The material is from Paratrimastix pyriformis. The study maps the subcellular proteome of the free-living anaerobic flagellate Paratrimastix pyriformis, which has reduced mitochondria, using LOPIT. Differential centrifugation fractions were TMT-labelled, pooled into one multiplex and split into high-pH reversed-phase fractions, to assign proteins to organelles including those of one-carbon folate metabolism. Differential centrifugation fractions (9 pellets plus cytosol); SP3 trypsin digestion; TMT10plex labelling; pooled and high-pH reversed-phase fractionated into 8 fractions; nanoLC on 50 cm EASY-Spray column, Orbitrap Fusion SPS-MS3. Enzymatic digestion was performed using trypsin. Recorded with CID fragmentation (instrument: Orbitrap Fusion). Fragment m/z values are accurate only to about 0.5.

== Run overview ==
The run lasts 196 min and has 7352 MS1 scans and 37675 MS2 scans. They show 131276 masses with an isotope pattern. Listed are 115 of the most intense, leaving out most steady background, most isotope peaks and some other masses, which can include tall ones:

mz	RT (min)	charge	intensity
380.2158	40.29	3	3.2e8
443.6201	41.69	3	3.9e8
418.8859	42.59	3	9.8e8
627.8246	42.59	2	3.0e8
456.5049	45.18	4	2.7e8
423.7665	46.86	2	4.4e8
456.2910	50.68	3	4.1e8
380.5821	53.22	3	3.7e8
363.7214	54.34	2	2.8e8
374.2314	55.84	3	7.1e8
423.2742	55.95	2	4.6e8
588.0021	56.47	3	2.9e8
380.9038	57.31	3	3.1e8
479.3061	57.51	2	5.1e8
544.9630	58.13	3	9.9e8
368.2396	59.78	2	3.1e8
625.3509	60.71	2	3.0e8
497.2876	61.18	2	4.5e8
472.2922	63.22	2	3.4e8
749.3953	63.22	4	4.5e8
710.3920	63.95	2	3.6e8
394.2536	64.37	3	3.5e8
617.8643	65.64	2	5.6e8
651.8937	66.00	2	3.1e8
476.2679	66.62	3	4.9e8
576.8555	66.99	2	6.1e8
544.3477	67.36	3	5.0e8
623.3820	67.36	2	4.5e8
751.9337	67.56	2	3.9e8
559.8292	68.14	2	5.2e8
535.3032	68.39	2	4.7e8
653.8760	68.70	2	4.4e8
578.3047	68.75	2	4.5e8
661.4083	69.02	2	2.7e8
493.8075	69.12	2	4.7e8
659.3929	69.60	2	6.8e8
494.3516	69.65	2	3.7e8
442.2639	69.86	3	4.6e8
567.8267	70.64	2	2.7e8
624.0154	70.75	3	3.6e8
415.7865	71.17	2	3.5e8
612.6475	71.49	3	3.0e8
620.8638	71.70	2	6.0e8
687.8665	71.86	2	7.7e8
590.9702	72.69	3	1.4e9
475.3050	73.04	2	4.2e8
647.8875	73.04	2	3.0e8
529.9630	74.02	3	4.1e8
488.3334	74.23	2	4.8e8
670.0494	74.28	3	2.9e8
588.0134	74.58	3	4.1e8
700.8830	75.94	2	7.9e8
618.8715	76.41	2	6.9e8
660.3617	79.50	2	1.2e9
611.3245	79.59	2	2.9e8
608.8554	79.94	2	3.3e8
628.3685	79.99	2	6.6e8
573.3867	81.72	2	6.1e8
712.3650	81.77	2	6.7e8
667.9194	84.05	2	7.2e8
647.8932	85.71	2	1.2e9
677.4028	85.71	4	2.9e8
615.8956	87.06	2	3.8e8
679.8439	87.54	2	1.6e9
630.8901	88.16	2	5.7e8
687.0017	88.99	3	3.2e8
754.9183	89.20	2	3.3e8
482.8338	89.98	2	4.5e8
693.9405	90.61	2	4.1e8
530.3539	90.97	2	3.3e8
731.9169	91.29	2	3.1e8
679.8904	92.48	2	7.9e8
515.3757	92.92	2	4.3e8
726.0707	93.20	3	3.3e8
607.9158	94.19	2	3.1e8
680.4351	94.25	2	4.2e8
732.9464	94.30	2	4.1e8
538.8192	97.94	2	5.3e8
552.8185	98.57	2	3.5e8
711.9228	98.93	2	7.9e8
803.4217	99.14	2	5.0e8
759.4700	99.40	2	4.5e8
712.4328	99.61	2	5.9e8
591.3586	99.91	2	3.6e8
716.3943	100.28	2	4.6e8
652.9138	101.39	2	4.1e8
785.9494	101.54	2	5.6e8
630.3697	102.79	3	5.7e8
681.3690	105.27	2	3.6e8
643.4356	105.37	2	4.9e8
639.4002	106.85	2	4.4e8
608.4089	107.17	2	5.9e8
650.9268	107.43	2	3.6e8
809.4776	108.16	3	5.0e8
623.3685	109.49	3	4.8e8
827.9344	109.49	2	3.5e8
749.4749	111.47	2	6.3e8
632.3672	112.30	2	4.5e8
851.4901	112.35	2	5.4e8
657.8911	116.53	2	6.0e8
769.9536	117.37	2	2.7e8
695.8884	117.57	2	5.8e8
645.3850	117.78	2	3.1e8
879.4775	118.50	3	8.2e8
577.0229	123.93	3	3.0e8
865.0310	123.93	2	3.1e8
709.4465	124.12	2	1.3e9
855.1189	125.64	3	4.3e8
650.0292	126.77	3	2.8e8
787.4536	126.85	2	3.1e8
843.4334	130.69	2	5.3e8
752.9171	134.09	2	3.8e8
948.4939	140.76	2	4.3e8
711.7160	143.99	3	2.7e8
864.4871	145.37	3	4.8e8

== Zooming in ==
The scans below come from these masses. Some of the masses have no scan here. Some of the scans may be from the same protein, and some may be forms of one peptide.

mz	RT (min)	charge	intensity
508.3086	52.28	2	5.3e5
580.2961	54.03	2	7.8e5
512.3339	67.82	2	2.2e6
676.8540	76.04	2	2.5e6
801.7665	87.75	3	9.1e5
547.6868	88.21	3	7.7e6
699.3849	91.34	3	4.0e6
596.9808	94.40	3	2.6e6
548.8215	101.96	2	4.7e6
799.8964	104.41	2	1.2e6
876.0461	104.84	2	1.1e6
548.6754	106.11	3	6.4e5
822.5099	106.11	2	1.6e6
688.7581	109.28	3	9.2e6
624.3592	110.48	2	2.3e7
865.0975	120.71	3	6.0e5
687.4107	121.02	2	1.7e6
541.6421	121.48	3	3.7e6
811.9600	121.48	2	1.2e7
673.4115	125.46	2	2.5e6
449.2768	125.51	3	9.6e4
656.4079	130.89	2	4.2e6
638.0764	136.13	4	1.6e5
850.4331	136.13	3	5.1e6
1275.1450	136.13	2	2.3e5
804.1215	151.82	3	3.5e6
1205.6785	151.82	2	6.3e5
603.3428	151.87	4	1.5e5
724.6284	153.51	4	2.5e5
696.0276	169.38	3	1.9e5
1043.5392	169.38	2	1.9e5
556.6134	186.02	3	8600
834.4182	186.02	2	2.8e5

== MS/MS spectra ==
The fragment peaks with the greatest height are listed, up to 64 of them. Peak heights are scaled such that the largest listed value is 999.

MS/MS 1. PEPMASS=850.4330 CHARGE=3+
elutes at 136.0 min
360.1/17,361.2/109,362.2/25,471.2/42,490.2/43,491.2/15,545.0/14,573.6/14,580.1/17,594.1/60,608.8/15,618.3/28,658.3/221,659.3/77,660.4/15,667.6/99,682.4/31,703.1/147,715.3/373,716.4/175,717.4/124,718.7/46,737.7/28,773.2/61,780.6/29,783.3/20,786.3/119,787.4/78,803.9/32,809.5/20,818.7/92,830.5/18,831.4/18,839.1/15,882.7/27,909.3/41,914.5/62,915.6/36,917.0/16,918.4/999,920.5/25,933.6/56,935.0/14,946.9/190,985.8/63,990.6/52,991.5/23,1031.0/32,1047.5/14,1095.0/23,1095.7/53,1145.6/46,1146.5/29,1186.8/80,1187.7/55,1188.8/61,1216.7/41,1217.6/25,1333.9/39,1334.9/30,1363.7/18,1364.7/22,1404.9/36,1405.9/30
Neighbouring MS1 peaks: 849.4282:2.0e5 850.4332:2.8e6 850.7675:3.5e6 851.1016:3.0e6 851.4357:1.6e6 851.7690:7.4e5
Fragment annotation:
361.2 → y2 +WR
490.2 → y3 +E
658.3 → y5 +PA
715.3 → y6 +G
786.3 → y7 +A
914.5 → y8 +Q
1145.6 → y10 +C[Carbamidomethyl]A
1216.7 → y11 +A
1363.7 → y12 +F
682.4 → y12^2+
780.6 → y14^2+ +PV
471.2 → b3 +[TMT6plex]-AAV
618.3 → b4 +F
933.6 → b7 +VTD
990.6 → b8 +G
1186.8 → b10 +PV
1333.9 → b11 +F
667.6 → b11^2+
1404.9 → b12 +A
703.1 → b12^2+
882.7 → b15^2+ +C[Carbamidomethyl]AQ
918.4 → b16^2+ +A
946.9 → b17^2+ +G
818.7 → b14^2+ or b6
362.2 → y2 isotope
491.2 → y3 isotope
659.3 → y5 isotope
716.4 → y6 isotope
787.4 → y7 isotope
991.5 → b8 isotope
1146.5 → y10 isotope
1187.7 → b10 isotope
1217.6 → y11 isotope
1334.9 → b11 isotope
1405.9 → b12 isotope
Top hit: [TMT6plex]-AAVFVTDGPVFAC[Carbamidomethyl]AQAGPAEWR, probability 0.99

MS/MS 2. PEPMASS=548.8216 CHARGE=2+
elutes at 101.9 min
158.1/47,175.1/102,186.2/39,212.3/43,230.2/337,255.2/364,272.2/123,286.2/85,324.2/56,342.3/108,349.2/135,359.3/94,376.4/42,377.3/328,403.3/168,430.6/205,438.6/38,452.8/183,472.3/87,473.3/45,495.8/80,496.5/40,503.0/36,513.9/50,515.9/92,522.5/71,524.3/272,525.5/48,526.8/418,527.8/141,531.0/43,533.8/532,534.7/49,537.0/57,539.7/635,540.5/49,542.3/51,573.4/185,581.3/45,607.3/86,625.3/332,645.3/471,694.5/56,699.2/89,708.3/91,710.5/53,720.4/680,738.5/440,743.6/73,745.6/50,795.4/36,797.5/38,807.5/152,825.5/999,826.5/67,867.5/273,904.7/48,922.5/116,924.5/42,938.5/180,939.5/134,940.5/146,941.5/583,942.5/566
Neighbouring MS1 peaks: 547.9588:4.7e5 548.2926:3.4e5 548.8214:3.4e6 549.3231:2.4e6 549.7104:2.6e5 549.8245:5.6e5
Fragment annotation:
175.1 → y1 +R
272.2 → y2 +P
359.3 → y3 +S
472.3 → y4 +I
573.4 → y5 +T
720.4 → y6 +F
377.3 → b1 +[TMT6plex]-F
524.3 → b2 +F
625.3 → b3 +T
738.5 → b4 +I
825.5 → b5 +S
922.5 → b6 +P
158.1 → y1-NH3
255.2 → y2-NH3
342.3 → y3-NH3
607.3 → b3-H2O
807.5 → b5-H2O
904.7 → b6-H2O
349.2 → a1
496.5 → a2
710.5 → a4
797.5 → a5
539.7 → precursor-H2O^2+
826.5 → b5 isotope
Top hit: [TMT6plex]-FFTISPR, probability 0.99

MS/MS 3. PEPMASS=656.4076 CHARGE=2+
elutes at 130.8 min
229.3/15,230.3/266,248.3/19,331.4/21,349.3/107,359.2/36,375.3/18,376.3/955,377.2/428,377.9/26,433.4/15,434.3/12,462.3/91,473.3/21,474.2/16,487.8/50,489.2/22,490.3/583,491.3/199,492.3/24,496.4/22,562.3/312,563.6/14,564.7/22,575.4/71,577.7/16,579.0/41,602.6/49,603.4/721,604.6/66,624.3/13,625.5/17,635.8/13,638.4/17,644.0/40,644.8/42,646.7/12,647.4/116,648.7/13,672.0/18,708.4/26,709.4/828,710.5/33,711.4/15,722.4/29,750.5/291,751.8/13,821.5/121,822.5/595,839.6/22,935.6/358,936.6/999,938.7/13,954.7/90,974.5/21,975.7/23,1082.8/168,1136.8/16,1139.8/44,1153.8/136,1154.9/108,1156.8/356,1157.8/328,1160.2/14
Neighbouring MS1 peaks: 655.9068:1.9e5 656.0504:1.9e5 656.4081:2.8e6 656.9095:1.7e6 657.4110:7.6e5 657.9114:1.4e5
Fragment annotation:
376.3 → y1 +K[TMT6plex]
491.3 → y2 +D
562.3 → y3 +A
709.4 → y4 +F
822.5 → y5 +I
935.6 → y6 +L
490.3 → b2 +[TMT6plex]-FL
603.4 → b3 +I
750.5 → b4 +F
821.5 → b5 +A
936.6 → b6 +D
359.2 → y1-NH3
349.3 → a1
462.3 → a2
575.4 → a3
722.4 → a4
647.4 → precursor-H2O^2+
492.3 → y2 isotope
604.6 → b3 isotope
710.5 → y4 isotope
Top hit: [TMT6plex]-FLIFADK[TMT6plex], probability 0.99

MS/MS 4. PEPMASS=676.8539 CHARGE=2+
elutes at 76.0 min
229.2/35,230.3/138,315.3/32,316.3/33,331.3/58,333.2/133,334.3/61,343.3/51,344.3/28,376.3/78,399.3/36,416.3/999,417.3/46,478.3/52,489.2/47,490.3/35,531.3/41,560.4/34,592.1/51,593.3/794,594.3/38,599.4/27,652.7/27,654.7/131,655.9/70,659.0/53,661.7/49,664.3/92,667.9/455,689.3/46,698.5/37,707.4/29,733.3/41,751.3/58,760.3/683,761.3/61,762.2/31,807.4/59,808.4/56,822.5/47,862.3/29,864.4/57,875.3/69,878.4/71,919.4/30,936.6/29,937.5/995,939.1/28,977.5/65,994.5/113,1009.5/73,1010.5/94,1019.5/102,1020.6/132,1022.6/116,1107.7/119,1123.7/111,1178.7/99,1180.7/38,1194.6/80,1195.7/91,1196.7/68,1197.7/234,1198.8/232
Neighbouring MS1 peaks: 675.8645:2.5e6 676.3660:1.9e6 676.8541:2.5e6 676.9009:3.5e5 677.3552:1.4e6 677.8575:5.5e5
Fragment annotation:
416.3 → y4
531.3 → y5 +N[Deamidated]
689.3 → y7 +SA
760.3 → y8 +A
1022.6 → y10 +FD
331.3 → b1 +[TMT6plex]-T
478.3 → b2 +F
593.3 → b3 +D
664.3 → b4 +A
751.3 → b5 +S
822.5 → b6 +A
937.5 → b7 +N[Deamidated]
994.5 → b8 +G
1107.7 → b9 +I
1178.7 → b10 +A
229.2 → y2-NH3
399.3 → y4-NH3
733.3 → b5-H2O
919.4 → b7-H2O
977.5 → b8-NH3
667.9 → precursor-H2O^2+
417.3 → y4 isotope
594.3 → b3 isotope
761.3 → y8 isotope
Top hit: [TMT6plex]-TFDASAN[Deamidated]GIAR, probability 0.99

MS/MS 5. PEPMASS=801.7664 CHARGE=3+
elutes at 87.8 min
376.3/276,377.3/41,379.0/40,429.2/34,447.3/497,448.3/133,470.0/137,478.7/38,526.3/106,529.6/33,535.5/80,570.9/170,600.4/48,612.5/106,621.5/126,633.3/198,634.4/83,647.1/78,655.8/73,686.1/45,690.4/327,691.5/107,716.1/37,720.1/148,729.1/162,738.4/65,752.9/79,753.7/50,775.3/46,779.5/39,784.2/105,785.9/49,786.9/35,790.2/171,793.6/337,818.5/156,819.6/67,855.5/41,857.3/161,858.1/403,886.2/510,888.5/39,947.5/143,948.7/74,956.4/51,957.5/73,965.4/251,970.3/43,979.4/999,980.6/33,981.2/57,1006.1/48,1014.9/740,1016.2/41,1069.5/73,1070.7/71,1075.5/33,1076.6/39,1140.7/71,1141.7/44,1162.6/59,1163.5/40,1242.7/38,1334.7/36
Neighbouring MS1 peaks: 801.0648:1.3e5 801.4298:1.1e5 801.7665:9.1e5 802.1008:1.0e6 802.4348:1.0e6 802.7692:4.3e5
Fragment annotation:
376.3 → y1 +K[TMT6plex]
447.3 → y2 +A
633.3 → y3 +W
690.4 → y4 +G
818.5 → y5 +Q
947.5 → y6 +E
1075.5 → y7 +Q
1162.6 → y8 +S
1334.7 → y10 +AT
888.5 → y14^2+
855.5 → b5
956.4 → b6 +T
478.7 → b6^2+
1069.5 → b7 +I
535.5 → b7^2+
1140.7 → b8 +A
570.9 → b8^2+
621.5 → b9^2+ +T
729.1 → b11^2+ +SQ
793.6 → b12^2+ +E
857.3 → b13^2+ +Q
886.2 → b14^2+ +G
979.4 → b15^2+ +W
1014.9 → b16^2+ +A
738.4 → b4-H2O
526.3 → b7-H2O^2+
612.5 → b9-H2O^2+
720.1 → b11-H2O^2+
600.4 → a3
377.3 → y1 isotope
448.3 → y2 isotope
634.4 → y3 isotope
691.5 → y4 isotope
819.6 → y5 isotope
948.7 → y6 isotope
1141.7 → b8 isotope
1163.5 → y8 isotope
Top hit: [TMT6plex]-HFNQVTIATSQEQGWAK[TMT6plex], probability 0.99

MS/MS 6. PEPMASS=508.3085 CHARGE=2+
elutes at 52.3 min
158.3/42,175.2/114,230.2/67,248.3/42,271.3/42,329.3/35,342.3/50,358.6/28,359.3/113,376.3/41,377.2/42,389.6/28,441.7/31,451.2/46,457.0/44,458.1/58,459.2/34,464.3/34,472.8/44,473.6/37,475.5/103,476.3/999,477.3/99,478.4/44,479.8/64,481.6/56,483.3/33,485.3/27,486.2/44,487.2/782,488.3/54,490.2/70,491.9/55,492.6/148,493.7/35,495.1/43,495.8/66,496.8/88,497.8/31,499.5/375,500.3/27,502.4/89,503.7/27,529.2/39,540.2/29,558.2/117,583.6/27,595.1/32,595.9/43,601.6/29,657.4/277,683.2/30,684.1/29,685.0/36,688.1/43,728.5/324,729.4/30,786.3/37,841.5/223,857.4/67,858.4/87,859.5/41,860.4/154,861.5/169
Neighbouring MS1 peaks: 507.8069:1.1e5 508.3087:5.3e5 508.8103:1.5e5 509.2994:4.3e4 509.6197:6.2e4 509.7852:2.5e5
Fragment annotation:
175.2 → y1 +R
487.2 → b2 +[TMT6plex]-EQ
558.2 → b3 +A
728.5 → b5 +VA
841.5 → b6 +L
271.3 → y2-NH3
342.3 → y3-NH3
359.3 → y3 or b1
657.4 → y6 or b4
499.5 → precursor-H2O^2+
488.3 → b2 isotope
729.4 → b5 isotope
Top hit: [TMT6plex]-EQAVALR, probability 0.95

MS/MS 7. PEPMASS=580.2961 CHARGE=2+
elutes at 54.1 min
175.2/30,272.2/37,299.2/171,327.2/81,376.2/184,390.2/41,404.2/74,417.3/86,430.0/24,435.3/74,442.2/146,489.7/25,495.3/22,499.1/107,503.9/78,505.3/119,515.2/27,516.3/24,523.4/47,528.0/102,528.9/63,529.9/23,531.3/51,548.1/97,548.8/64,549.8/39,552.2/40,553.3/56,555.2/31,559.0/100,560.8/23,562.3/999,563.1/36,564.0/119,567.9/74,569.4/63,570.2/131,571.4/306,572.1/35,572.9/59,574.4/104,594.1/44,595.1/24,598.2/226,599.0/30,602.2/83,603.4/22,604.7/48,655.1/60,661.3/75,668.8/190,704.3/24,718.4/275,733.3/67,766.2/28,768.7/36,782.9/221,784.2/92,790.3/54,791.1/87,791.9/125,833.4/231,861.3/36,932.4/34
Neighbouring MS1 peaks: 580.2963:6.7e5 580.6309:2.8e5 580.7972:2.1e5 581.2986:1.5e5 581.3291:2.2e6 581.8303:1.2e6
Fragment annotation:
376.2 → y1 +K[TMT6plex]
505.3 → y2 +E
562.3 → y3 +G
661.3 → y4 +V
718.4 → y5 +G
833.4 → y6 +D
417.3 → y6^2+
327.2 → b2 +YY
442.2 → b3 +D
499.1 → b4 +G
598.2 → b5 +V
784.2 → b7 +GE
766.2 → b7-H2O
299.2 → a2
570.2 → a5
571.4 → precursor-H2O^2+
563.1 → y3 isotope
599.0 → b5 isotope
Top hit: YYDGVGEK[TMT6plex], probability 0.99

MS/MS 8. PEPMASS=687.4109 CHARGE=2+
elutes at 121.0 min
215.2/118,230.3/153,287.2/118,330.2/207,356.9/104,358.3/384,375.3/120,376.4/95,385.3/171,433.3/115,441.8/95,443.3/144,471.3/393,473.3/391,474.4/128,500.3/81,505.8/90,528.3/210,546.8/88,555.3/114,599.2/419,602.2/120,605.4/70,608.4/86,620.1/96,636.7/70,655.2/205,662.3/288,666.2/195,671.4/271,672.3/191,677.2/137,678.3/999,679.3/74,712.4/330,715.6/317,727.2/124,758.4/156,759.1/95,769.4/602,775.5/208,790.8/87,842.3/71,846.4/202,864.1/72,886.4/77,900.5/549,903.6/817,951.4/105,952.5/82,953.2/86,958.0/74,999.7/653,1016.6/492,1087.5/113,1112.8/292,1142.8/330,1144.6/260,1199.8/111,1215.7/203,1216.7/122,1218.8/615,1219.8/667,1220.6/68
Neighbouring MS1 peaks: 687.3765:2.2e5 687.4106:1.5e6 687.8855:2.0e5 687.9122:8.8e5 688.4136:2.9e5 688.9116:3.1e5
Fragment annotation:
375.3 → y3 +ISR
605.4 → y5 +MV
662.3 → y6 +G
775.5 → y7 +L
846.4 → y8 +A
903.6 → y9 +G
1016.6 → y10 +L
1087.5 → y11 +A
287.2 → b1 +[TMT6plex]-G
358.3 → b2 +A
471.3 → b3 +L
528.3 → b4 +G
599.2 → b5 +A
712.4 → b6 +L
769.4 → b7 +G
900.5 → b8 +M
999.7 → b9 +V
1112.8 → b10 +I
1199.8 → b11 +S
758.4 → y7-NH3
886.4 → y9-NH3
330.2 → a2
443.3 → a3
500.3 → a4
678.3 → precursor-H2O^2+
Top hit: [TMT6plex]-GALGALGMVISR, probability 0.99

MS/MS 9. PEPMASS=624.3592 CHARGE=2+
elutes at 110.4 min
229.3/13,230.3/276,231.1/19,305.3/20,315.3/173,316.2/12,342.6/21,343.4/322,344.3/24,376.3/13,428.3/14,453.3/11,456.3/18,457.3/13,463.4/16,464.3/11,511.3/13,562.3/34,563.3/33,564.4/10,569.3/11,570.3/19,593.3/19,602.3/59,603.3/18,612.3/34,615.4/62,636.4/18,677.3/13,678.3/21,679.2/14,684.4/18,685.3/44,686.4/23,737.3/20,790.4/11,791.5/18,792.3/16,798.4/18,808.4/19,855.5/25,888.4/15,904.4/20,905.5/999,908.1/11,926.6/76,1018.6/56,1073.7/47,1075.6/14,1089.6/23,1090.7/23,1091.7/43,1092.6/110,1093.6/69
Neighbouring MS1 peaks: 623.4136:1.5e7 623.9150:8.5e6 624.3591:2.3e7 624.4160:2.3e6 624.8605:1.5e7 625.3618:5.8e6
Fragment annotation:
737.3 → y6
905.5 → y8 +PA
343.4 → b1 +[TMT6plex]-L
612.3 → b4 +PAT
855.5 → b6 +WG
926.6 → b7 +A
1073.7 → b8 +F
315.3 → a1
615.4 → precursor-H2O^2+
Top hit: [TMT6plex]-LPATWGAFR, probability 0.99

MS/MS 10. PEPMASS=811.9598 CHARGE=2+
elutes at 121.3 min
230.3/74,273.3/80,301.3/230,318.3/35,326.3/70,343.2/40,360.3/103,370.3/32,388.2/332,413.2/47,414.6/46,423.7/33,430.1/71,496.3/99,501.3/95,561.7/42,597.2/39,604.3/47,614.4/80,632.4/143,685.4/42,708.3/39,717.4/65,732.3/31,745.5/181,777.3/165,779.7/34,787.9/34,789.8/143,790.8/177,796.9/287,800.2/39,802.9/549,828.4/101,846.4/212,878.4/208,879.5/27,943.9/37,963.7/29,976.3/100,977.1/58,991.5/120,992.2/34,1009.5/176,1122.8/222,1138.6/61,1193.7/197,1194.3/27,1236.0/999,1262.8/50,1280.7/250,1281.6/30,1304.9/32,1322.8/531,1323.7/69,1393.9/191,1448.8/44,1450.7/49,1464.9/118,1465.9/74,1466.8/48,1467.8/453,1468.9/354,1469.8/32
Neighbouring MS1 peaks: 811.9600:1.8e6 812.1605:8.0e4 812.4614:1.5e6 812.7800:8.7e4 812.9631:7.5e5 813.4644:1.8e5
Fragment annotation:
343.2 → y3 +PAR
430.1 → y4 +S
501.3 → y5 +A
777.3 → y7 +YL
878.4 → y8 +T
496.3 → y9^2+ +L
1138.6 → y10 +F
1236.0 → y11 +P
1322.8 → y12 +S
301.3 → b1 +[TMT6plex]-A
388.2 → b2 +S
632.4 → b4 +PF
745.5 → b5 +L
846.4 → b6 +T
1009.5 → b7 +Y
1122.8 → b8 +L
1193.7 → b9 +A
1280.7 → b10 +S
1448.8 → b12 +PA
326.3 → y3-NH3
413.2 → y4-NH3
1304.9 → y12-H2O
370.3 → b2-H2O
828.4 → b6-H2O
1262.8 → b10-H2O
273.3 → a1
360.3 → a2
604.3 → a4
717.4 → a5
991.5 → y9 or b7-H2O
802.9 → precursor-H2O^2+
879.5 → y8 isotope
1281.6 → b10 isotope
1323.7 → y12 isotope
Top hit: [TMT6plex]-ASPFLTYLASPAR, probability 0.99

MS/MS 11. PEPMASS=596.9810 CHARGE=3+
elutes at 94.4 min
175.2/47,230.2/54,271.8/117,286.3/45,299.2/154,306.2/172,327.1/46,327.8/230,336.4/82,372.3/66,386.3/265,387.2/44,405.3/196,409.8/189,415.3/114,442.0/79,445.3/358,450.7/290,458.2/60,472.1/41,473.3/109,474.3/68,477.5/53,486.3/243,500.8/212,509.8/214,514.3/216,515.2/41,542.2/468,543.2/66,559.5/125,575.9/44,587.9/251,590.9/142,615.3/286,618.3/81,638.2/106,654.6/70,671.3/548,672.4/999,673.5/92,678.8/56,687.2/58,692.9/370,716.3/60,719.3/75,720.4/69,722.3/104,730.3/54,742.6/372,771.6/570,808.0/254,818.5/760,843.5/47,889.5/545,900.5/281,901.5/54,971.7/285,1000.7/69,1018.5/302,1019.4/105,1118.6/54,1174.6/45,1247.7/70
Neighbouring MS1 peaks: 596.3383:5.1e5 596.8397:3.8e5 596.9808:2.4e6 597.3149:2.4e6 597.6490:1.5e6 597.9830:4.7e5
Fragment annotation:
175.2 → y1 +R
306.2 → y2 +M
405.3 → y3 +V
542.2 → y4 +H
271.8 → y4^2+
671.3 → y5 +E
336.4 → y5^2+
818.5 → y6 +F
409.8 → y6^2+
889.5 → y7 +A
445.3 → y7^2+
1018.5 → y8 +E
509.8 → y8^2+
559.5 → y9^2+ +V
1174.6 → y10 +G
587.9 → y10^2+
638.2 → y11^2+ +T
415.3 → b2 +[TMT6plex]-AN
514.3 → b3 +V
615.3 → b4 +T
672.4 → b5 +G
771.6 → b6 +V
900.5 → b7 +E
450.7 → b7^2+
971.7 → b8 +A
1118.6 → b9 +F
1247.7 → b10 +E
692.9 → b11^2+ +H
742.6 → b12^2+ +V
808.0 → b13^2+ +M
500.8 → y8-H2O^2+
678.8 → y12-H2O^2+
477.5 → b8-H2O^2+
386.3 → b6^2+ or y10-H2O^3+
486.3 → b8^2+ or a3
515.2 → b3 isotope
543.2 → y4 isotope
673.5 → b5 isotope
901.5 → b7 isotope
1019.4 → y8 isotope
Top hit: [TMT6plex]-ANVTGVEAFEHVMR, probability 0.99

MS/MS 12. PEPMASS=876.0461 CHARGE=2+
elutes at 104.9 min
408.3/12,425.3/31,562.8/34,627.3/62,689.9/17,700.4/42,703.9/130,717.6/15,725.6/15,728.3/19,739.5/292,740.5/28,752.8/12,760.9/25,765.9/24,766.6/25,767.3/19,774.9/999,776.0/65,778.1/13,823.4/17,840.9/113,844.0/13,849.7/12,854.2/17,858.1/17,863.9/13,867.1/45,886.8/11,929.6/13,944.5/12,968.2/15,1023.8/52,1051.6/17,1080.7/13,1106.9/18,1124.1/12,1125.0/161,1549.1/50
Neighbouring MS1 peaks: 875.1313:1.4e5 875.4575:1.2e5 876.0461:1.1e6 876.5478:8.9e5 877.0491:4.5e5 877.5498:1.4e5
Fragment annotation:
627.3 → y7
700.4 → b2 +[TMT6plex]-LK[TMT6plex]
1023.8 → b5 +PLL
1125.0 → b6 +T
562.8 → b6^2+
703.9 → b9^2+ +PGQ
739.5 → b10^2+ +A
1549.1 → b11 +A
774.9 → b11^2+
867.1 → precursor-H2O^2+
Top hit: [TMT6plex]-LK[TMT6plex]PLLTPGQAAPS, probability 0.99

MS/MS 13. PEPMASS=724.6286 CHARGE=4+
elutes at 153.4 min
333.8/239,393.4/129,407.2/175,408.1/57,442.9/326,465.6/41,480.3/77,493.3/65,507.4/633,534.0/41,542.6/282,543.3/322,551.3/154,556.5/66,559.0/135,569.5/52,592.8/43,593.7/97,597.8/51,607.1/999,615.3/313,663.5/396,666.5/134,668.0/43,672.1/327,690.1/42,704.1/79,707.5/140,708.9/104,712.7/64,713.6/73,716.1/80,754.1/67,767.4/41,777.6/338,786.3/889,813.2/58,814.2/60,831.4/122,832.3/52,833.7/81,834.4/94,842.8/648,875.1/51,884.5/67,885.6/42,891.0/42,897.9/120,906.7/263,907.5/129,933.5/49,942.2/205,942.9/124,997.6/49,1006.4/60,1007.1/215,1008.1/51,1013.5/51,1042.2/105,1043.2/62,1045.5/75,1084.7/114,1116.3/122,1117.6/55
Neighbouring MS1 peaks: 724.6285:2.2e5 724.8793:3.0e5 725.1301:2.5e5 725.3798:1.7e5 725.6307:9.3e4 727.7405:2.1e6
Fragment annotation:
615.3 → y5
831.4 → y7 +TD
1045.5 → y9 +DV
559.0 → y10^2+ +A
672.1 → y12^2+ +LI
786.3 → y14^2+ +EV
842.8 → y15^2+ +I
906.7 → y16^2+ +Q
942.2 → y17^2+ +A
1006.4 → y18^2+ +E
1042.2 → y19^2+ +A
480.3 → b2 +[TMT6plex]-LH
551.3 → b3 +A
333.8 → b4^2+ +D
407.2 → b5^2+ +F
884.5 → b6 +A
442.9 → b6^2+
1013.5 → b7 +E
507.4 → b7^2+
542.6 → b8^2+ +A
607.1 → b9^2+ +Q
663.5 → b10^2+ +I
777.6 → b12^2+ +EV
834.4 → b13^2+ or y15-NH3^2+
897.9 → y16-NH3^2+ or y16-H2O^2+
832.3 → y7 isotope
885.6 → b6 isotope
Top hit: [TMT6plex]-LHADFAEAQIEVLIADVTDGHVM[Oxidation]R, probability 0.99

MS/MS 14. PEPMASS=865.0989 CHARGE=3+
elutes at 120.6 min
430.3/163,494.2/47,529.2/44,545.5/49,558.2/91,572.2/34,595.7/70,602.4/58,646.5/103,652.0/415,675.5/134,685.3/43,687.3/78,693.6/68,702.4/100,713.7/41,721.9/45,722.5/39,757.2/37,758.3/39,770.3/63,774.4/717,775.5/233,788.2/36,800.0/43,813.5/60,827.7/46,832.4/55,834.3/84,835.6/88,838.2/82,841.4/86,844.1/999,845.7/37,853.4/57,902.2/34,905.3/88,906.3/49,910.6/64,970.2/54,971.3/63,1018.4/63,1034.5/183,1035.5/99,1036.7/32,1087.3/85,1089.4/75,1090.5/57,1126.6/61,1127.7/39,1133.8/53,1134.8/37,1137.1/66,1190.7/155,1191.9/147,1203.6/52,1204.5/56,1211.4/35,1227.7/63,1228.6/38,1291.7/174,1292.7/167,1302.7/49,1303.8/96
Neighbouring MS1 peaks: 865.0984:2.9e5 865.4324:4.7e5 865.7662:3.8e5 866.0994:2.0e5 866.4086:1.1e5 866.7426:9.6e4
Fragment annotation:
558.2 → y4
687.3 → y5 +E
834.3 → y6 +F
905.3 → y7 +A
1034.5 → y8 +E
1190.7 → y10 +GV
595.7 → y10^2+
1291.7 → y11 +T
646.5 → y11^2+
910.6 → y16^2+
675.5 → b4
774.4 → b5 +V
1089.4 → b8 +PFA
1203.6 → b9 +N
1302.7 → b10 +V
652.0 → b10^2+
1087.3 → b18^2+
529.2 → b3-NH3
702.4 → b11^2+ or y19^3+
775.5 → b5 isotope
906.3 → y7 isotope
1035.5 → y8 isotope
1090.5 → b8 isotope
1191.9 → y10 isotope
1292.7 → y11 isotope
Top hit: [TMT6plex]-QMGEVPFANVTGVEAFEHVM[Oxidation]R, probability 0.99

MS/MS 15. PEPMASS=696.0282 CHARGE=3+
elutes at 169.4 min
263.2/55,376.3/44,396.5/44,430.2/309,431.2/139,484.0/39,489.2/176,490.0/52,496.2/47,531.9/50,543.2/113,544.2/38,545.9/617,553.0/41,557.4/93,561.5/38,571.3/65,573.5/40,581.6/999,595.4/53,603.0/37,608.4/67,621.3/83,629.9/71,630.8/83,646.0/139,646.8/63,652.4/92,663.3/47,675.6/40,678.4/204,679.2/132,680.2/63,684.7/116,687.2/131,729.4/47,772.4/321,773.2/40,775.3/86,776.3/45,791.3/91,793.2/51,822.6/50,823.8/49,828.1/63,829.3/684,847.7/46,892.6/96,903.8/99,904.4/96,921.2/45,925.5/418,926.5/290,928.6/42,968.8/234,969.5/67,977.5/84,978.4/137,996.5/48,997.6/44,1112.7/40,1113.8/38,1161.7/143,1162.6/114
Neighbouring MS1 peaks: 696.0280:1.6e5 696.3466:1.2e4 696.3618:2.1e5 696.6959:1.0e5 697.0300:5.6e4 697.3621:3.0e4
Fragment annotation:
430.2 → y4
543.2 → y5 +L
729.4 → y6 +W
925.5 → y8 +PV
996.5 → y9 +A
663.3 → b3 +[TMT6plex]-C[Carbamidomethyl]C[Carbamidomethyl]L
791.3 → b4 +Q
489.2 → b6^2+ +GE
545.9 → b7^2+ +L
1161.7 → b8 +A
581.6 → b8^2+
629.9 → b9^2+ +P
772.4 → b11^2+ +VW
829.3 → b12^2+ +L
921.2 → b14^2+ +PS
621.3 → b9-H2O^2+ or b9-NH3^2+
977.5 → b6 or b15^2+
544.2 → y5 isotope
926.5 → y8 isotope
1162.6 → b8 isotope
Top hit: [TMT6plex]-C[Carbamidomethyl]C[Carbamidomethyl]LQGELAPVWLPSLN, probability 0.90

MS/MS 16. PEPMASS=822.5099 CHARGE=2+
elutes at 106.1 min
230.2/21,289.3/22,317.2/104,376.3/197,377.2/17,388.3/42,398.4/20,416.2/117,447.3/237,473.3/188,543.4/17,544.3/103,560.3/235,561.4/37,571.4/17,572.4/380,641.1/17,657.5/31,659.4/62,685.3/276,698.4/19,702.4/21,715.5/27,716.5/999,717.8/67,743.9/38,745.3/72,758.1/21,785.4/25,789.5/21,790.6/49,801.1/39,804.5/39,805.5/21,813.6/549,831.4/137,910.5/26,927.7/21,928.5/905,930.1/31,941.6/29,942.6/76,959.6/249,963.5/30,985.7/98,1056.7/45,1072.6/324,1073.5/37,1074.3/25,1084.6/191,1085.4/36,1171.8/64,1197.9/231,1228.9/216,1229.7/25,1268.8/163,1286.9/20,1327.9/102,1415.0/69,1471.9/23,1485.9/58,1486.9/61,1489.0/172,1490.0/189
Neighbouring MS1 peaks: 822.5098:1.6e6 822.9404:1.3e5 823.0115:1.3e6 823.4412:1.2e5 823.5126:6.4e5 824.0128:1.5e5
Fragment annotation:
376.3 → y1 +K[TMT6plex]
447.3 → y2 +A
560.3 → y3 +L
659.4 → y4 +V
716.5 → y5 +G
831.4 → y6 +D
959.6 → y7 +Q
1072.6 → y8 +L
1171.8 → y9 +V
1228.9 → y10 +G
1327.9 → y11 +V
317.2 → b1 +[TMT6plex]-S
416.2 → b2 +V
473.3 → b3 +G
572.4 → b4 +V
685.3 → b5 +L
928.5 → b7 +QD
985.7 → b8 +G
1084.6 → b9 +V
1197.9 → b10 +L
1268.8 → b11 +A
543.4 → y3-NH3
698.4 → y5-H2O
941.6 → y7-H2O
942.6 → y7-NH3
398.4 → b2-H2O
910.5 → b7-H2O
289.3 → a1
388.3 → a2
544.3 → a4
657.5 → a5
813.6 → precursor-H2O^2+
377.2 → y1 isotope
561.4 → y3 isotope
1073.5 → y8 isotope
1229.7 → y10 isotope
Top hit: [TMT6plex]-SVGVLQDGVLAK[TMT6plex], probability 0.99

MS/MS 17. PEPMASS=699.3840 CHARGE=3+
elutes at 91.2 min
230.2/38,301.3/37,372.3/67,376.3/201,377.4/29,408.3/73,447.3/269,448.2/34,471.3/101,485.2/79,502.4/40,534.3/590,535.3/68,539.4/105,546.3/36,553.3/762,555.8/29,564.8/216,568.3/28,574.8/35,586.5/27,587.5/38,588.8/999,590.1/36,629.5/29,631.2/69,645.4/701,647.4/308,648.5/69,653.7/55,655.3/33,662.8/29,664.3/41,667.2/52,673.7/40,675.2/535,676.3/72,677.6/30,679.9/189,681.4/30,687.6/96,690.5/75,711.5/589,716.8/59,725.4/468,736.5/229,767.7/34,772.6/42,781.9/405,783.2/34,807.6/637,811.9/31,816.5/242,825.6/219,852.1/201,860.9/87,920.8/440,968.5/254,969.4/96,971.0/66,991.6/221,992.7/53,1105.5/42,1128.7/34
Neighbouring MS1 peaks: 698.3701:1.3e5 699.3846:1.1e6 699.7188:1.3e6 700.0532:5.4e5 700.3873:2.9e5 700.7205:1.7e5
Fragment annotation:
376.3 → y1 +K[TMT6plex]
447.3 → y2 +A
534.3 → y3 +S
647.4 → y4 +L
807.6 → y5 +C[Carbamidomethyl]
991.6 → y7 +AL
1128.7 → y8 +H
564.8 → y8^2+
662.8 → y10^2+ +PV
711.5 → y11^2+ +P
546.3 → b3 +[TMT6plex]-GC[Carbamidomethyl]V
675.2 → b4 +E
968.5 → b7 +PPV
1105.5 → b8 +H
553.3 → b8^2+
588.8 → b9^2+ +A
645.4 → b10^2+ +L
725.4 → b11^2+ +C[Carbamidomethyl]
781.9 → b12^2+ +L
860.9 → b14^2+ +SA
629.5 → y4-H2O
852.1 → b14-H2O^2+
816.5 → b13-H2O^2+ or y13-H2O^2+
825.6 → y13^2+ or b13^2+
377.4 → y1 isotope
448.2 → y2 isotope
535.3 → y3 isotope
648.5 → y4 isotope
676.3 → b4 isotope
969.4 → b7 isotope
992.7 → y7 isotope
Top hit: [TMT6plex]-GC[Carbamidomethyl]VEPPVHALC[Carbamidomethyl]LSAK[TMT6plex], probability 0.99

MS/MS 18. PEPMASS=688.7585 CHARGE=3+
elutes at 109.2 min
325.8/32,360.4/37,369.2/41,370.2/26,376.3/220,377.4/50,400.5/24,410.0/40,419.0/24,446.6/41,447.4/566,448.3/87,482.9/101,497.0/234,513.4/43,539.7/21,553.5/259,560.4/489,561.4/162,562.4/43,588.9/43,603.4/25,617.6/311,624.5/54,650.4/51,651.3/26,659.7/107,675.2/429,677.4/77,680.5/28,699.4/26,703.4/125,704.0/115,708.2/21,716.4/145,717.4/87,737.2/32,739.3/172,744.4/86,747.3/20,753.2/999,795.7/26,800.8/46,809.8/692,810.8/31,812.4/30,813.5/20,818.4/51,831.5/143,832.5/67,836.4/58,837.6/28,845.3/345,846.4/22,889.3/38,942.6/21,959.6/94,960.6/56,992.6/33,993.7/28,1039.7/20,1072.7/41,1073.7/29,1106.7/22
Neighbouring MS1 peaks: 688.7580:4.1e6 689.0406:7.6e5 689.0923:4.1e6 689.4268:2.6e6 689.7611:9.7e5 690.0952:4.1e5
Compared with scan 16, this peptide measures about 420.25 Da heavier. Shared peaks include scan 16's y1, y2, y3, y4, y5, y6, y7 and y8. Moved by the same mass: scan 16's b4 to 992.6 (b8 here).
Fragment annotation:
376.3 → y1 +K[TMT6plex]
447.4 → y2 +A
560.4 → y3 +L
659.7 → y4 +V
716.4 → y5 +G
831.5 → y6 +D
959.6 → y7 +Q
1072.7 → y8 +L
513.4 → b3 +[TMT6plex]-GII
650.4 → b4 +H
992.6 → b8
497.0 → b8^2+
553.5 → b9^2+ +L
617.6 → b10^2+ +Q
675.2 → b11^2+ +D
703.4 → b12^2+ +G
753.2 → b13^2+ +V
809.8 → b14^2+ +L
845.3 → b15^2+ +A
942.6 → y7-NH3
744.4 → b13-NH3^2+ or b13-H2O^2+
377.4 → y1 isotope
448.3 → y2 isotope
561.4 → y3 isotope
651.3 → b4 isotope
717.4 → y5 isotope
832.5 → y6 isotope
960.6 → y7 isotope
1073.7 → y8 isotope
Top hit: [TMT6plex]-GIIHSVGVLQDGVLAK[TMT6plex], probability 0.99

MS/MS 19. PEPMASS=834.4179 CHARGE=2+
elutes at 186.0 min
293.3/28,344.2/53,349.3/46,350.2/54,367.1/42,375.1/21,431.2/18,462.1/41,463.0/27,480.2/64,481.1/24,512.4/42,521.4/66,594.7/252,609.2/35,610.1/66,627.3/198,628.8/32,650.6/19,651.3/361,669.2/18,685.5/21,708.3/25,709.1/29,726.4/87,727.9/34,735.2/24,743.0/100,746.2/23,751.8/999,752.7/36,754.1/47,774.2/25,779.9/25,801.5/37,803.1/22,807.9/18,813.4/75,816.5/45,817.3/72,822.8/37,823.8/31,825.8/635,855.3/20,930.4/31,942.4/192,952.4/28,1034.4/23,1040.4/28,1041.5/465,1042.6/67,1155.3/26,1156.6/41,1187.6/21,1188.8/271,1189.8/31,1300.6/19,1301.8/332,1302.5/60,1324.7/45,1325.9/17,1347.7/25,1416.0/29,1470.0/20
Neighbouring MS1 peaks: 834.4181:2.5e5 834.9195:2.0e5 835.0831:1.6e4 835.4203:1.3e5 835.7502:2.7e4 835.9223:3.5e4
Fragment annotation:
367.1 → y3 +NSF
480.2 → y4 +L
726.4 → y6 +VF
1041.5 → y8 +WE
1156.6 → y9 +D
1324.7 → y11 +PA
344.2 → b1 +[TMT6plex]-N
512.4 → b3 +PA
813.4 → b5 +DW
942.4 → b6 +E
1301.8 → b9 +VFL
350.2 → y3-NH3
708.3 → y6-H2O
627.3 → y5 or b4
825.8 → precursor-H2O^2+
481.1 → y4 isotope
1042.6 → y8 isotope
1325.9 → y11 isotope
Top hit: [TMT6plex]-NPADWEVFLNSF, probability 0.99

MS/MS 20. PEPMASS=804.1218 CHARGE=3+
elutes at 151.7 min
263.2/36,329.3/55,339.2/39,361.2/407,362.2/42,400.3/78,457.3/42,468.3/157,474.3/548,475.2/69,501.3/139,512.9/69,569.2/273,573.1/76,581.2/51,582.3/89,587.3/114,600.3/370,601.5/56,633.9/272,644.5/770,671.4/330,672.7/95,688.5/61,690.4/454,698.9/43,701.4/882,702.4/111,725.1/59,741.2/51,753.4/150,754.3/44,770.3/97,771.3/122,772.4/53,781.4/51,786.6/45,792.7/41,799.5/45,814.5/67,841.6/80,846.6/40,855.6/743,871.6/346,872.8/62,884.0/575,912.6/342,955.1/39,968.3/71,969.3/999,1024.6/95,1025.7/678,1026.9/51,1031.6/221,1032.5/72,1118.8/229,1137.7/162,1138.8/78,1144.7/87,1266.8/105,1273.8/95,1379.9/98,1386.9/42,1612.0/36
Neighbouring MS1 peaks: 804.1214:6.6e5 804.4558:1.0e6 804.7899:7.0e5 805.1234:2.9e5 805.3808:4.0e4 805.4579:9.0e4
Fragment annotation:
361.2 → y2 +WR
474.3 → y3 +I
587.3 → y4 +I
644.5 → y5 +G
701.4 → y6 +G
814.5 → y7 +I
871.6 → y8 +G
1031.6 → y9 +C[Carbamidomethyl]
1144.7 → y10 +L
573.1 → y10^2+
1273.8 → y11 +E
1386.9 → y12 +I
1612.0 → y14 +PQ
329.3 → b1 +[TMT6plex]-V
400.3 → b2 +A
501.3 → b3 +T
600.3 → b4 +V
671.4 → b5 +A
799.5 → b6 +Q
1024.6 → b8 +PQ
1137.7 → b9 +I
1266.8 → b10 +E
633.9 → b10^2+
1379.9 → b11 +L
690.4 → b11^2+
770.3 → b12^2+ +C[Carbamidomethyl]
855.6 → b14^2+ +GI
884.0 → b15^2+ +G
912.6 → b16^2+ +G
969.3 → b17^2+ +I
1025.7 → b18^2+ +I
1118.8 → b19^2+ +W
457.3 → y3-NH3
781.4 → b6-H2O
846.6 → b14-H2O^2+
362.2 → y2 isotope
475.2 → y3 isotope
601.5 → b4 isotope
702.4 → y6 isotope
1138.8 → b9 isotope
Top hit: [TMT6plex]-VATVAQPQIELC[Carbamidomethyl]GIGGIIWR, probability 0.99

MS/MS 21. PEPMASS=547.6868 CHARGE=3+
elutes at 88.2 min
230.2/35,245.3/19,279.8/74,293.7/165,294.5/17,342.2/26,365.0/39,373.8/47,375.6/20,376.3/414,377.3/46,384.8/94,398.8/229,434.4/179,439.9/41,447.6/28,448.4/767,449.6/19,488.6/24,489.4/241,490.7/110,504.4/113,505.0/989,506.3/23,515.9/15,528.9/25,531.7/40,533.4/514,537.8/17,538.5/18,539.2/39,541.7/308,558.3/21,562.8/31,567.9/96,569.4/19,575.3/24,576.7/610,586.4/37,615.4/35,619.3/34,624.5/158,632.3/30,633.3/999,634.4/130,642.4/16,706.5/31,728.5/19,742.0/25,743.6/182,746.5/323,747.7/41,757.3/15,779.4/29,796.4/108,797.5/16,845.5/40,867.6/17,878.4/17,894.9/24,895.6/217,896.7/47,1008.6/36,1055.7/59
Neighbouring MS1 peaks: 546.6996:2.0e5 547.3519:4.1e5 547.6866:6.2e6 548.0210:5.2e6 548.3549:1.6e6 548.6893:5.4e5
Fragment annotation:
376.3 → y1 +K[TMT6plex]
489.4 → y2 +L
746.5 → y5 +LGS
373.8 → y5^2+
845.5 → y6 +V
1055.7 → y8 +PL
586.4 → b3 +[TMT6plex]-RAE
293.7 → b3^2+
342.2 → b4^2+ +P
796.4 → b5 +L
398.8 → b5^2+
895.6 → b6 +V
448.4 → b6^2+
1008.6 → b7 +L
505.0 → b7^2+
533.4 → b8^2+ +G
615.4 → y4-H2O
567.9 → b9-H2O^2+
624.5 → b10-H2O^2+
576.7 → b9^2+ or y3
633.3 → y4 or b10^2+
541.7 → precursor-H2O^3+
377.3 → y1 isotope
797.5 → b5 isotope
896.7 → b6 isotope
Top hit: [TMT6plex]-RAEPLVLGSLK[TMT6plex], probability 0.99

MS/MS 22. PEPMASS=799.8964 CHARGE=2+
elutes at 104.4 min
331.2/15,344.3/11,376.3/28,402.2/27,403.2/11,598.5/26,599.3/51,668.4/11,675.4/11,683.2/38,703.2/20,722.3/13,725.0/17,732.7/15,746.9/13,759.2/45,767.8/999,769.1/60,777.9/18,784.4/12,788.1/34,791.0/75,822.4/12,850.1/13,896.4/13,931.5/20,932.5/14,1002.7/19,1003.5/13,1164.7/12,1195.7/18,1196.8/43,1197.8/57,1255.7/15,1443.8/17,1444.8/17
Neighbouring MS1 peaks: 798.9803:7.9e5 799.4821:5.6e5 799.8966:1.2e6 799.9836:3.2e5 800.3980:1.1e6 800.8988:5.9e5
Fragment annotation:
791.0 → precursor-H2O^2+
Top hit: [TMT6plex]-NTEEFWQM[Oxidation]LR, probability 0.90

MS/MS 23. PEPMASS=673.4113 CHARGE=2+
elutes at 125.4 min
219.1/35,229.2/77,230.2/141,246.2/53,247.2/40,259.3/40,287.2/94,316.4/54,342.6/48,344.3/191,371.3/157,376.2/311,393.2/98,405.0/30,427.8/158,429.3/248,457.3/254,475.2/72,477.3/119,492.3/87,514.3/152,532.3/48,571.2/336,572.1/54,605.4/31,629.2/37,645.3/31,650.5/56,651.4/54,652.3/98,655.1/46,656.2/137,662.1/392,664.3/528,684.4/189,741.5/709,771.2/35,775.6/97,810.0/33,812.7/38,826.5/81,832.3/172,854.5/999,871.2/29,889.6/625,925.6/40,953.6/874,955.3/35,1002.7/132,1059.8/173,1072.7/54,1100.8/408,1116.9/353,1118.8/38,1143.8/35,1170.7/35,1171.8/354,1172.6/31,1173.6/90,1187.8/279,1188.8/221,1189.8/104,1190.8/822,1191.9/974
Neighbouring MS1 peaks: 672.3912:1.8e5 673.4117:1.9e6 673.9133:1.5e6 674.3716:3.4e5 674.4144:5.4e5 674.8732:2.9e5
Fragment annotation:
246.2 → y2 +AR
393.2 → y3 +F
492.3 → y4 +V
605.4 → y5 +L
662.1 → y6 +G
775.6 → y7 +L
832.3 → y8 +G
889.6 → y9 +G
1002.7 → y10 +L
1059.8 → y11 +G
287.2 → b1 +[TMT6plex]-G
344.3 → b2 +G
457.3 → b3 +L
514.3 → b4 +G
571.2 → b5 +G
684.4 → b6 +L
741.5 → b7 +G
854.5 → b8 +L
953.6 → b9 +V
1100.8 → b10 +F
1171.8 → b11 +A
229.2 → y2-NH3
376.2 → y3-NH3
475.2 → y4-NH3
645.3 → y6-NH3
259.3 → a1
316.4 → a2
429.3 → a3
826.5 → a8
925.6 → a9
1072.7 → a10
664.3 → precursor-H2O^2+
572.1 → b5 isotope
1172.6 → b11 isotope
Top hit: [TMT6plex]-GGLGGLGLVFAR, probability 0.99

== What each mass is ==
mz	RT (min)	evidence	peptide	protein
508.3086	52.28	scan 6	[TMT6plex]-EQAVALR	Narbonolide/10-deoxymethynolide synthase PikA1 (A0ABQ8U9J5)
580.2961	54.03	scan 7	YYDGVGEK[TMT6plex]	Narbonolide/10-deoxymethynolide synthase PikA1 (A0ABQ8U9J5)
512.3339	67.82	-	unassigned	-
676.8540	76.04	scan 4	[TMT6plex]-TFDASAN[Deamidated]GIAR	Narbonolide/10-deoxymethynolide synthase PikA1 (A0ABQ8U9J5)
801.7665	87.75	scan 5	[TMT6plex]-HFNQVTIATSQEQGWAK[TMT6plex]	Narbonolide/10-deoxymethynolide synthase PikA1 (A0ABQ8U9J5)
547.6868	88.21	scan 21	[TMT6plex]-RAEPLVLGSLK[TMT6plex]	Narbonolide/10-deoxymethynolide synthase PikA1 (A0ABQ8U9J5)
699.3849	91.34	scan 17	[TMT6plex]-GC[Carbamidomethyl]VEPPVHALC[Carbamidomethyl]LSAK[TMT6plex]	Narbonolide/10-deoxymethynolide synthase PikA1 (A0ABQ8U9J5)
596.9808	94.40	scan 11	[TMT6plex]-ANVTGVEAFEHVMR	Narbonolide/10-deoxymethynolide synthase PikA1 (A0ABQ8U9J5)
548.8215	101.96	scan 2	[TMT6plex]-FFTISPR	Narbonolide/10-deoxymethynolide synthase PikA1 (A0ABQ8U9J5)
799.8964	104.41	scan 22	[TMT6plex]-NTEEFWQM[Oxidation]LR	Narbonolide/10-deoxymethynolide synthase PikA1 (A0ABQ8U9J5)
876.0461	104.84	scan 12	[TMT6plex]-LK[TMT6plex]PLLTPGQAAPS	Narbonolide/10-deoxymethynolide synthase PikA1 (A0ABQ8U9J5)
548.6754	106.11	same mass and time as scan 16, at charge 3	[TMT6plex]-SVGVLQDGVLAK[TMT6plex]	Narbonolide/10-deoxymethynolide synthase PikA1 (A0ABQ8U9J5)
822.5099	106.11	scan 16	[TMT6plex]-SVGVLQDGVLAK[TMT6plex]	Narbonolide/10-deoxymethynolide synthase PikA1 (A0ABQ8U9J5)
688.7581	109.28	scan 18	[TMT6plex]-GIIHSVGVLQDGVLAK[TMT6plex]	Narbonolide/10-deoxymethynolide synthase PikA1 (A0ABQ8U9J5)
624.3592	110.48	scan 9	[TMT6plex]-LPATWGAFR	Narbonolide/10-deoxymethynolide synthase PikA1 (A0ABQ8U9J5)
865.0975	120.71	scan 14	[TMT6plex]-QMGEVPFANVTGVEAFEHVM[Oxidation]R	Narbonolide/10-deoxymethynolide synthase PikA1 (A0ABQ8U9J5)
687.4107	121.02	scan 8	[TMT6plex]-GALGALGMVISR	Narbonolide/10-deoxymethynolide synthase PikA1 (A0ABQ8U9J5)
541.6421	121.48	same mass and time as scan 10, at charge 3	[TMT6plex]-ASPFLTYLASPAR	Narbonolide/10-deoxymethynolide synthase PikA1 (A0ABQ8U9J5)
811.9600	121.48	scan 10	[TMT6plex]-ASPFLTYLASPAR	Narbonolide/10-deoxymethynolide synthase PikA1 (A0ABQ8U9J5)
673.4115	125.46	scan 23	[TMT6plex]-GGLGGLGLVFAR	Narbonolide/10-deoxymethynolide synthase PikA1 (A0ABQ8U9J5)
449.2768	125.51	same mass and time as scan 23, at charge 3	[TMT6plex]-GGLGGLGLVFAR	Narbonolide/10-deoxymethynolide synthase PikA1 (A0ABQ8U9J5)
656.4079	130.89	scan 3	[TMT6plex]-FLIFADK[TMT6plex]	Narbonolide/10-deoxymethynolide synthase PikA1 (A0ABQ8U9J5)
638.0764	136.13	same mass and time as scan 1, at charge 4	[TMT6plex]-AAVFVTDGPVFAC[Carbamidomethyl]AQAGPAEWR	Narbonolide/10-deoxymethynolide synthase PikA1 (A0ABQ8U9J5)
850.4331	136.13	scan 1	[TMT6plex]-AAVFVTDGPVFAC[Carbamidomethyl]AQAGPAEWR	Narbonolide/10-deoxymethynolide synthase PikA1 (A0ABQ8U9J5)
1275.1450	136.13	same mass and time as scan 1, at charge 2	[TMT6plex]-AAVFVTDGPVFAC[Carbamidomethyl]AQAGPAEWR	Narbonolide/10-deoxymethynolide synthase PikA1 (A0ABQ8U9J5)
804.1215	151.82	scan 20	[TMT6plex]-VATVAQPQIELC[Carbamidomethyl]GIGGIIWR	Narbonolide/10-deoxymethynolide synthase PikA1 (A0ABQ8U9J5)
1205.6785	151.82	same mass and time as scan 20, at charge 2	[TMT6plex]-VATVAQPQIELC[Carbamidomethyl]GIGGIIWR	Narbonolide/10-deoxymethynolide synthase PikA1 (A0ABQ8U9J5)
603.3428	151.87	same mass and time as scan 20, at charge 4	[TMT6plex]-VATVAQPQIELC[Carbamidomethyl]GIGGIIWR	Narbonolide/10-deoxymethynolide synthase PikA1 (A0ABQ8U9J5)
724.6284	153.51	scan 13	[TMT6plex]-LHADFAEAQIEVLIADVTDGHVM[Oxidation]R	Narbonolide/10-deoxymethynolide synthase PikA1 (A0ABQ8U9J5)
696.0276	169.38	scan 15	[TMT6plex]-C[Carbamidomethyl]C[Carbamidomethyl]LQGELAPVWLPSLN	Narbonolide/10-deoxymethynolide synthase PikA1 (A0ABQ8U9J5)
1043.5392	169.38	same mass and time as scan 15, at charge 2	[TMT6plex]-C[Carbamidomethyl]C[Carbamidomethyl]LQGELAPVWLPSLN	Narbonolide/10-deoxymethynolide synthase PikA1 (A0ABQ8U9J5)
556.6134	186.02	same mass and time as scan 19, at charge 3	[TMT6plex]-NPADWEVFLNSF	Narbonolide/10-deoxymethynolide synthase PikA1 (A0ABQ8U9J5)
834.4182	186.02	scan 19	[TMT6plex]-NPADWEVFLNSF	Narbonolide/10-deoxymethynolide synthase PikA1 (A0ABQ8U9J5)

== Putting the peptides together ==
- Scans 1, 2, 3, 4, 5, 6, 7, 8, 9, 10, 11, 12, 13, 14, 15, 16, 17, 18, 19, 20, 21, 22 and 23: 23 peptides of Narbonolide/10-deoxymethynolide synthase PikA1 (PAPYR_8948, A0ABQ8U9J5). These scans cover residues 10979-10998, 11207-11213, 11250-11261, 11333-11348, 11444-11484, 11672-11681, 11700-11707, 11729-11735, 11879-11889, 11985-11995, 12093-12107, 12495-12510, 12513-12524, 12681-12697, 12770-12778, 12946-12967, 13151-13162, 13191-13214 and 13395-13407 of its 17079 residues.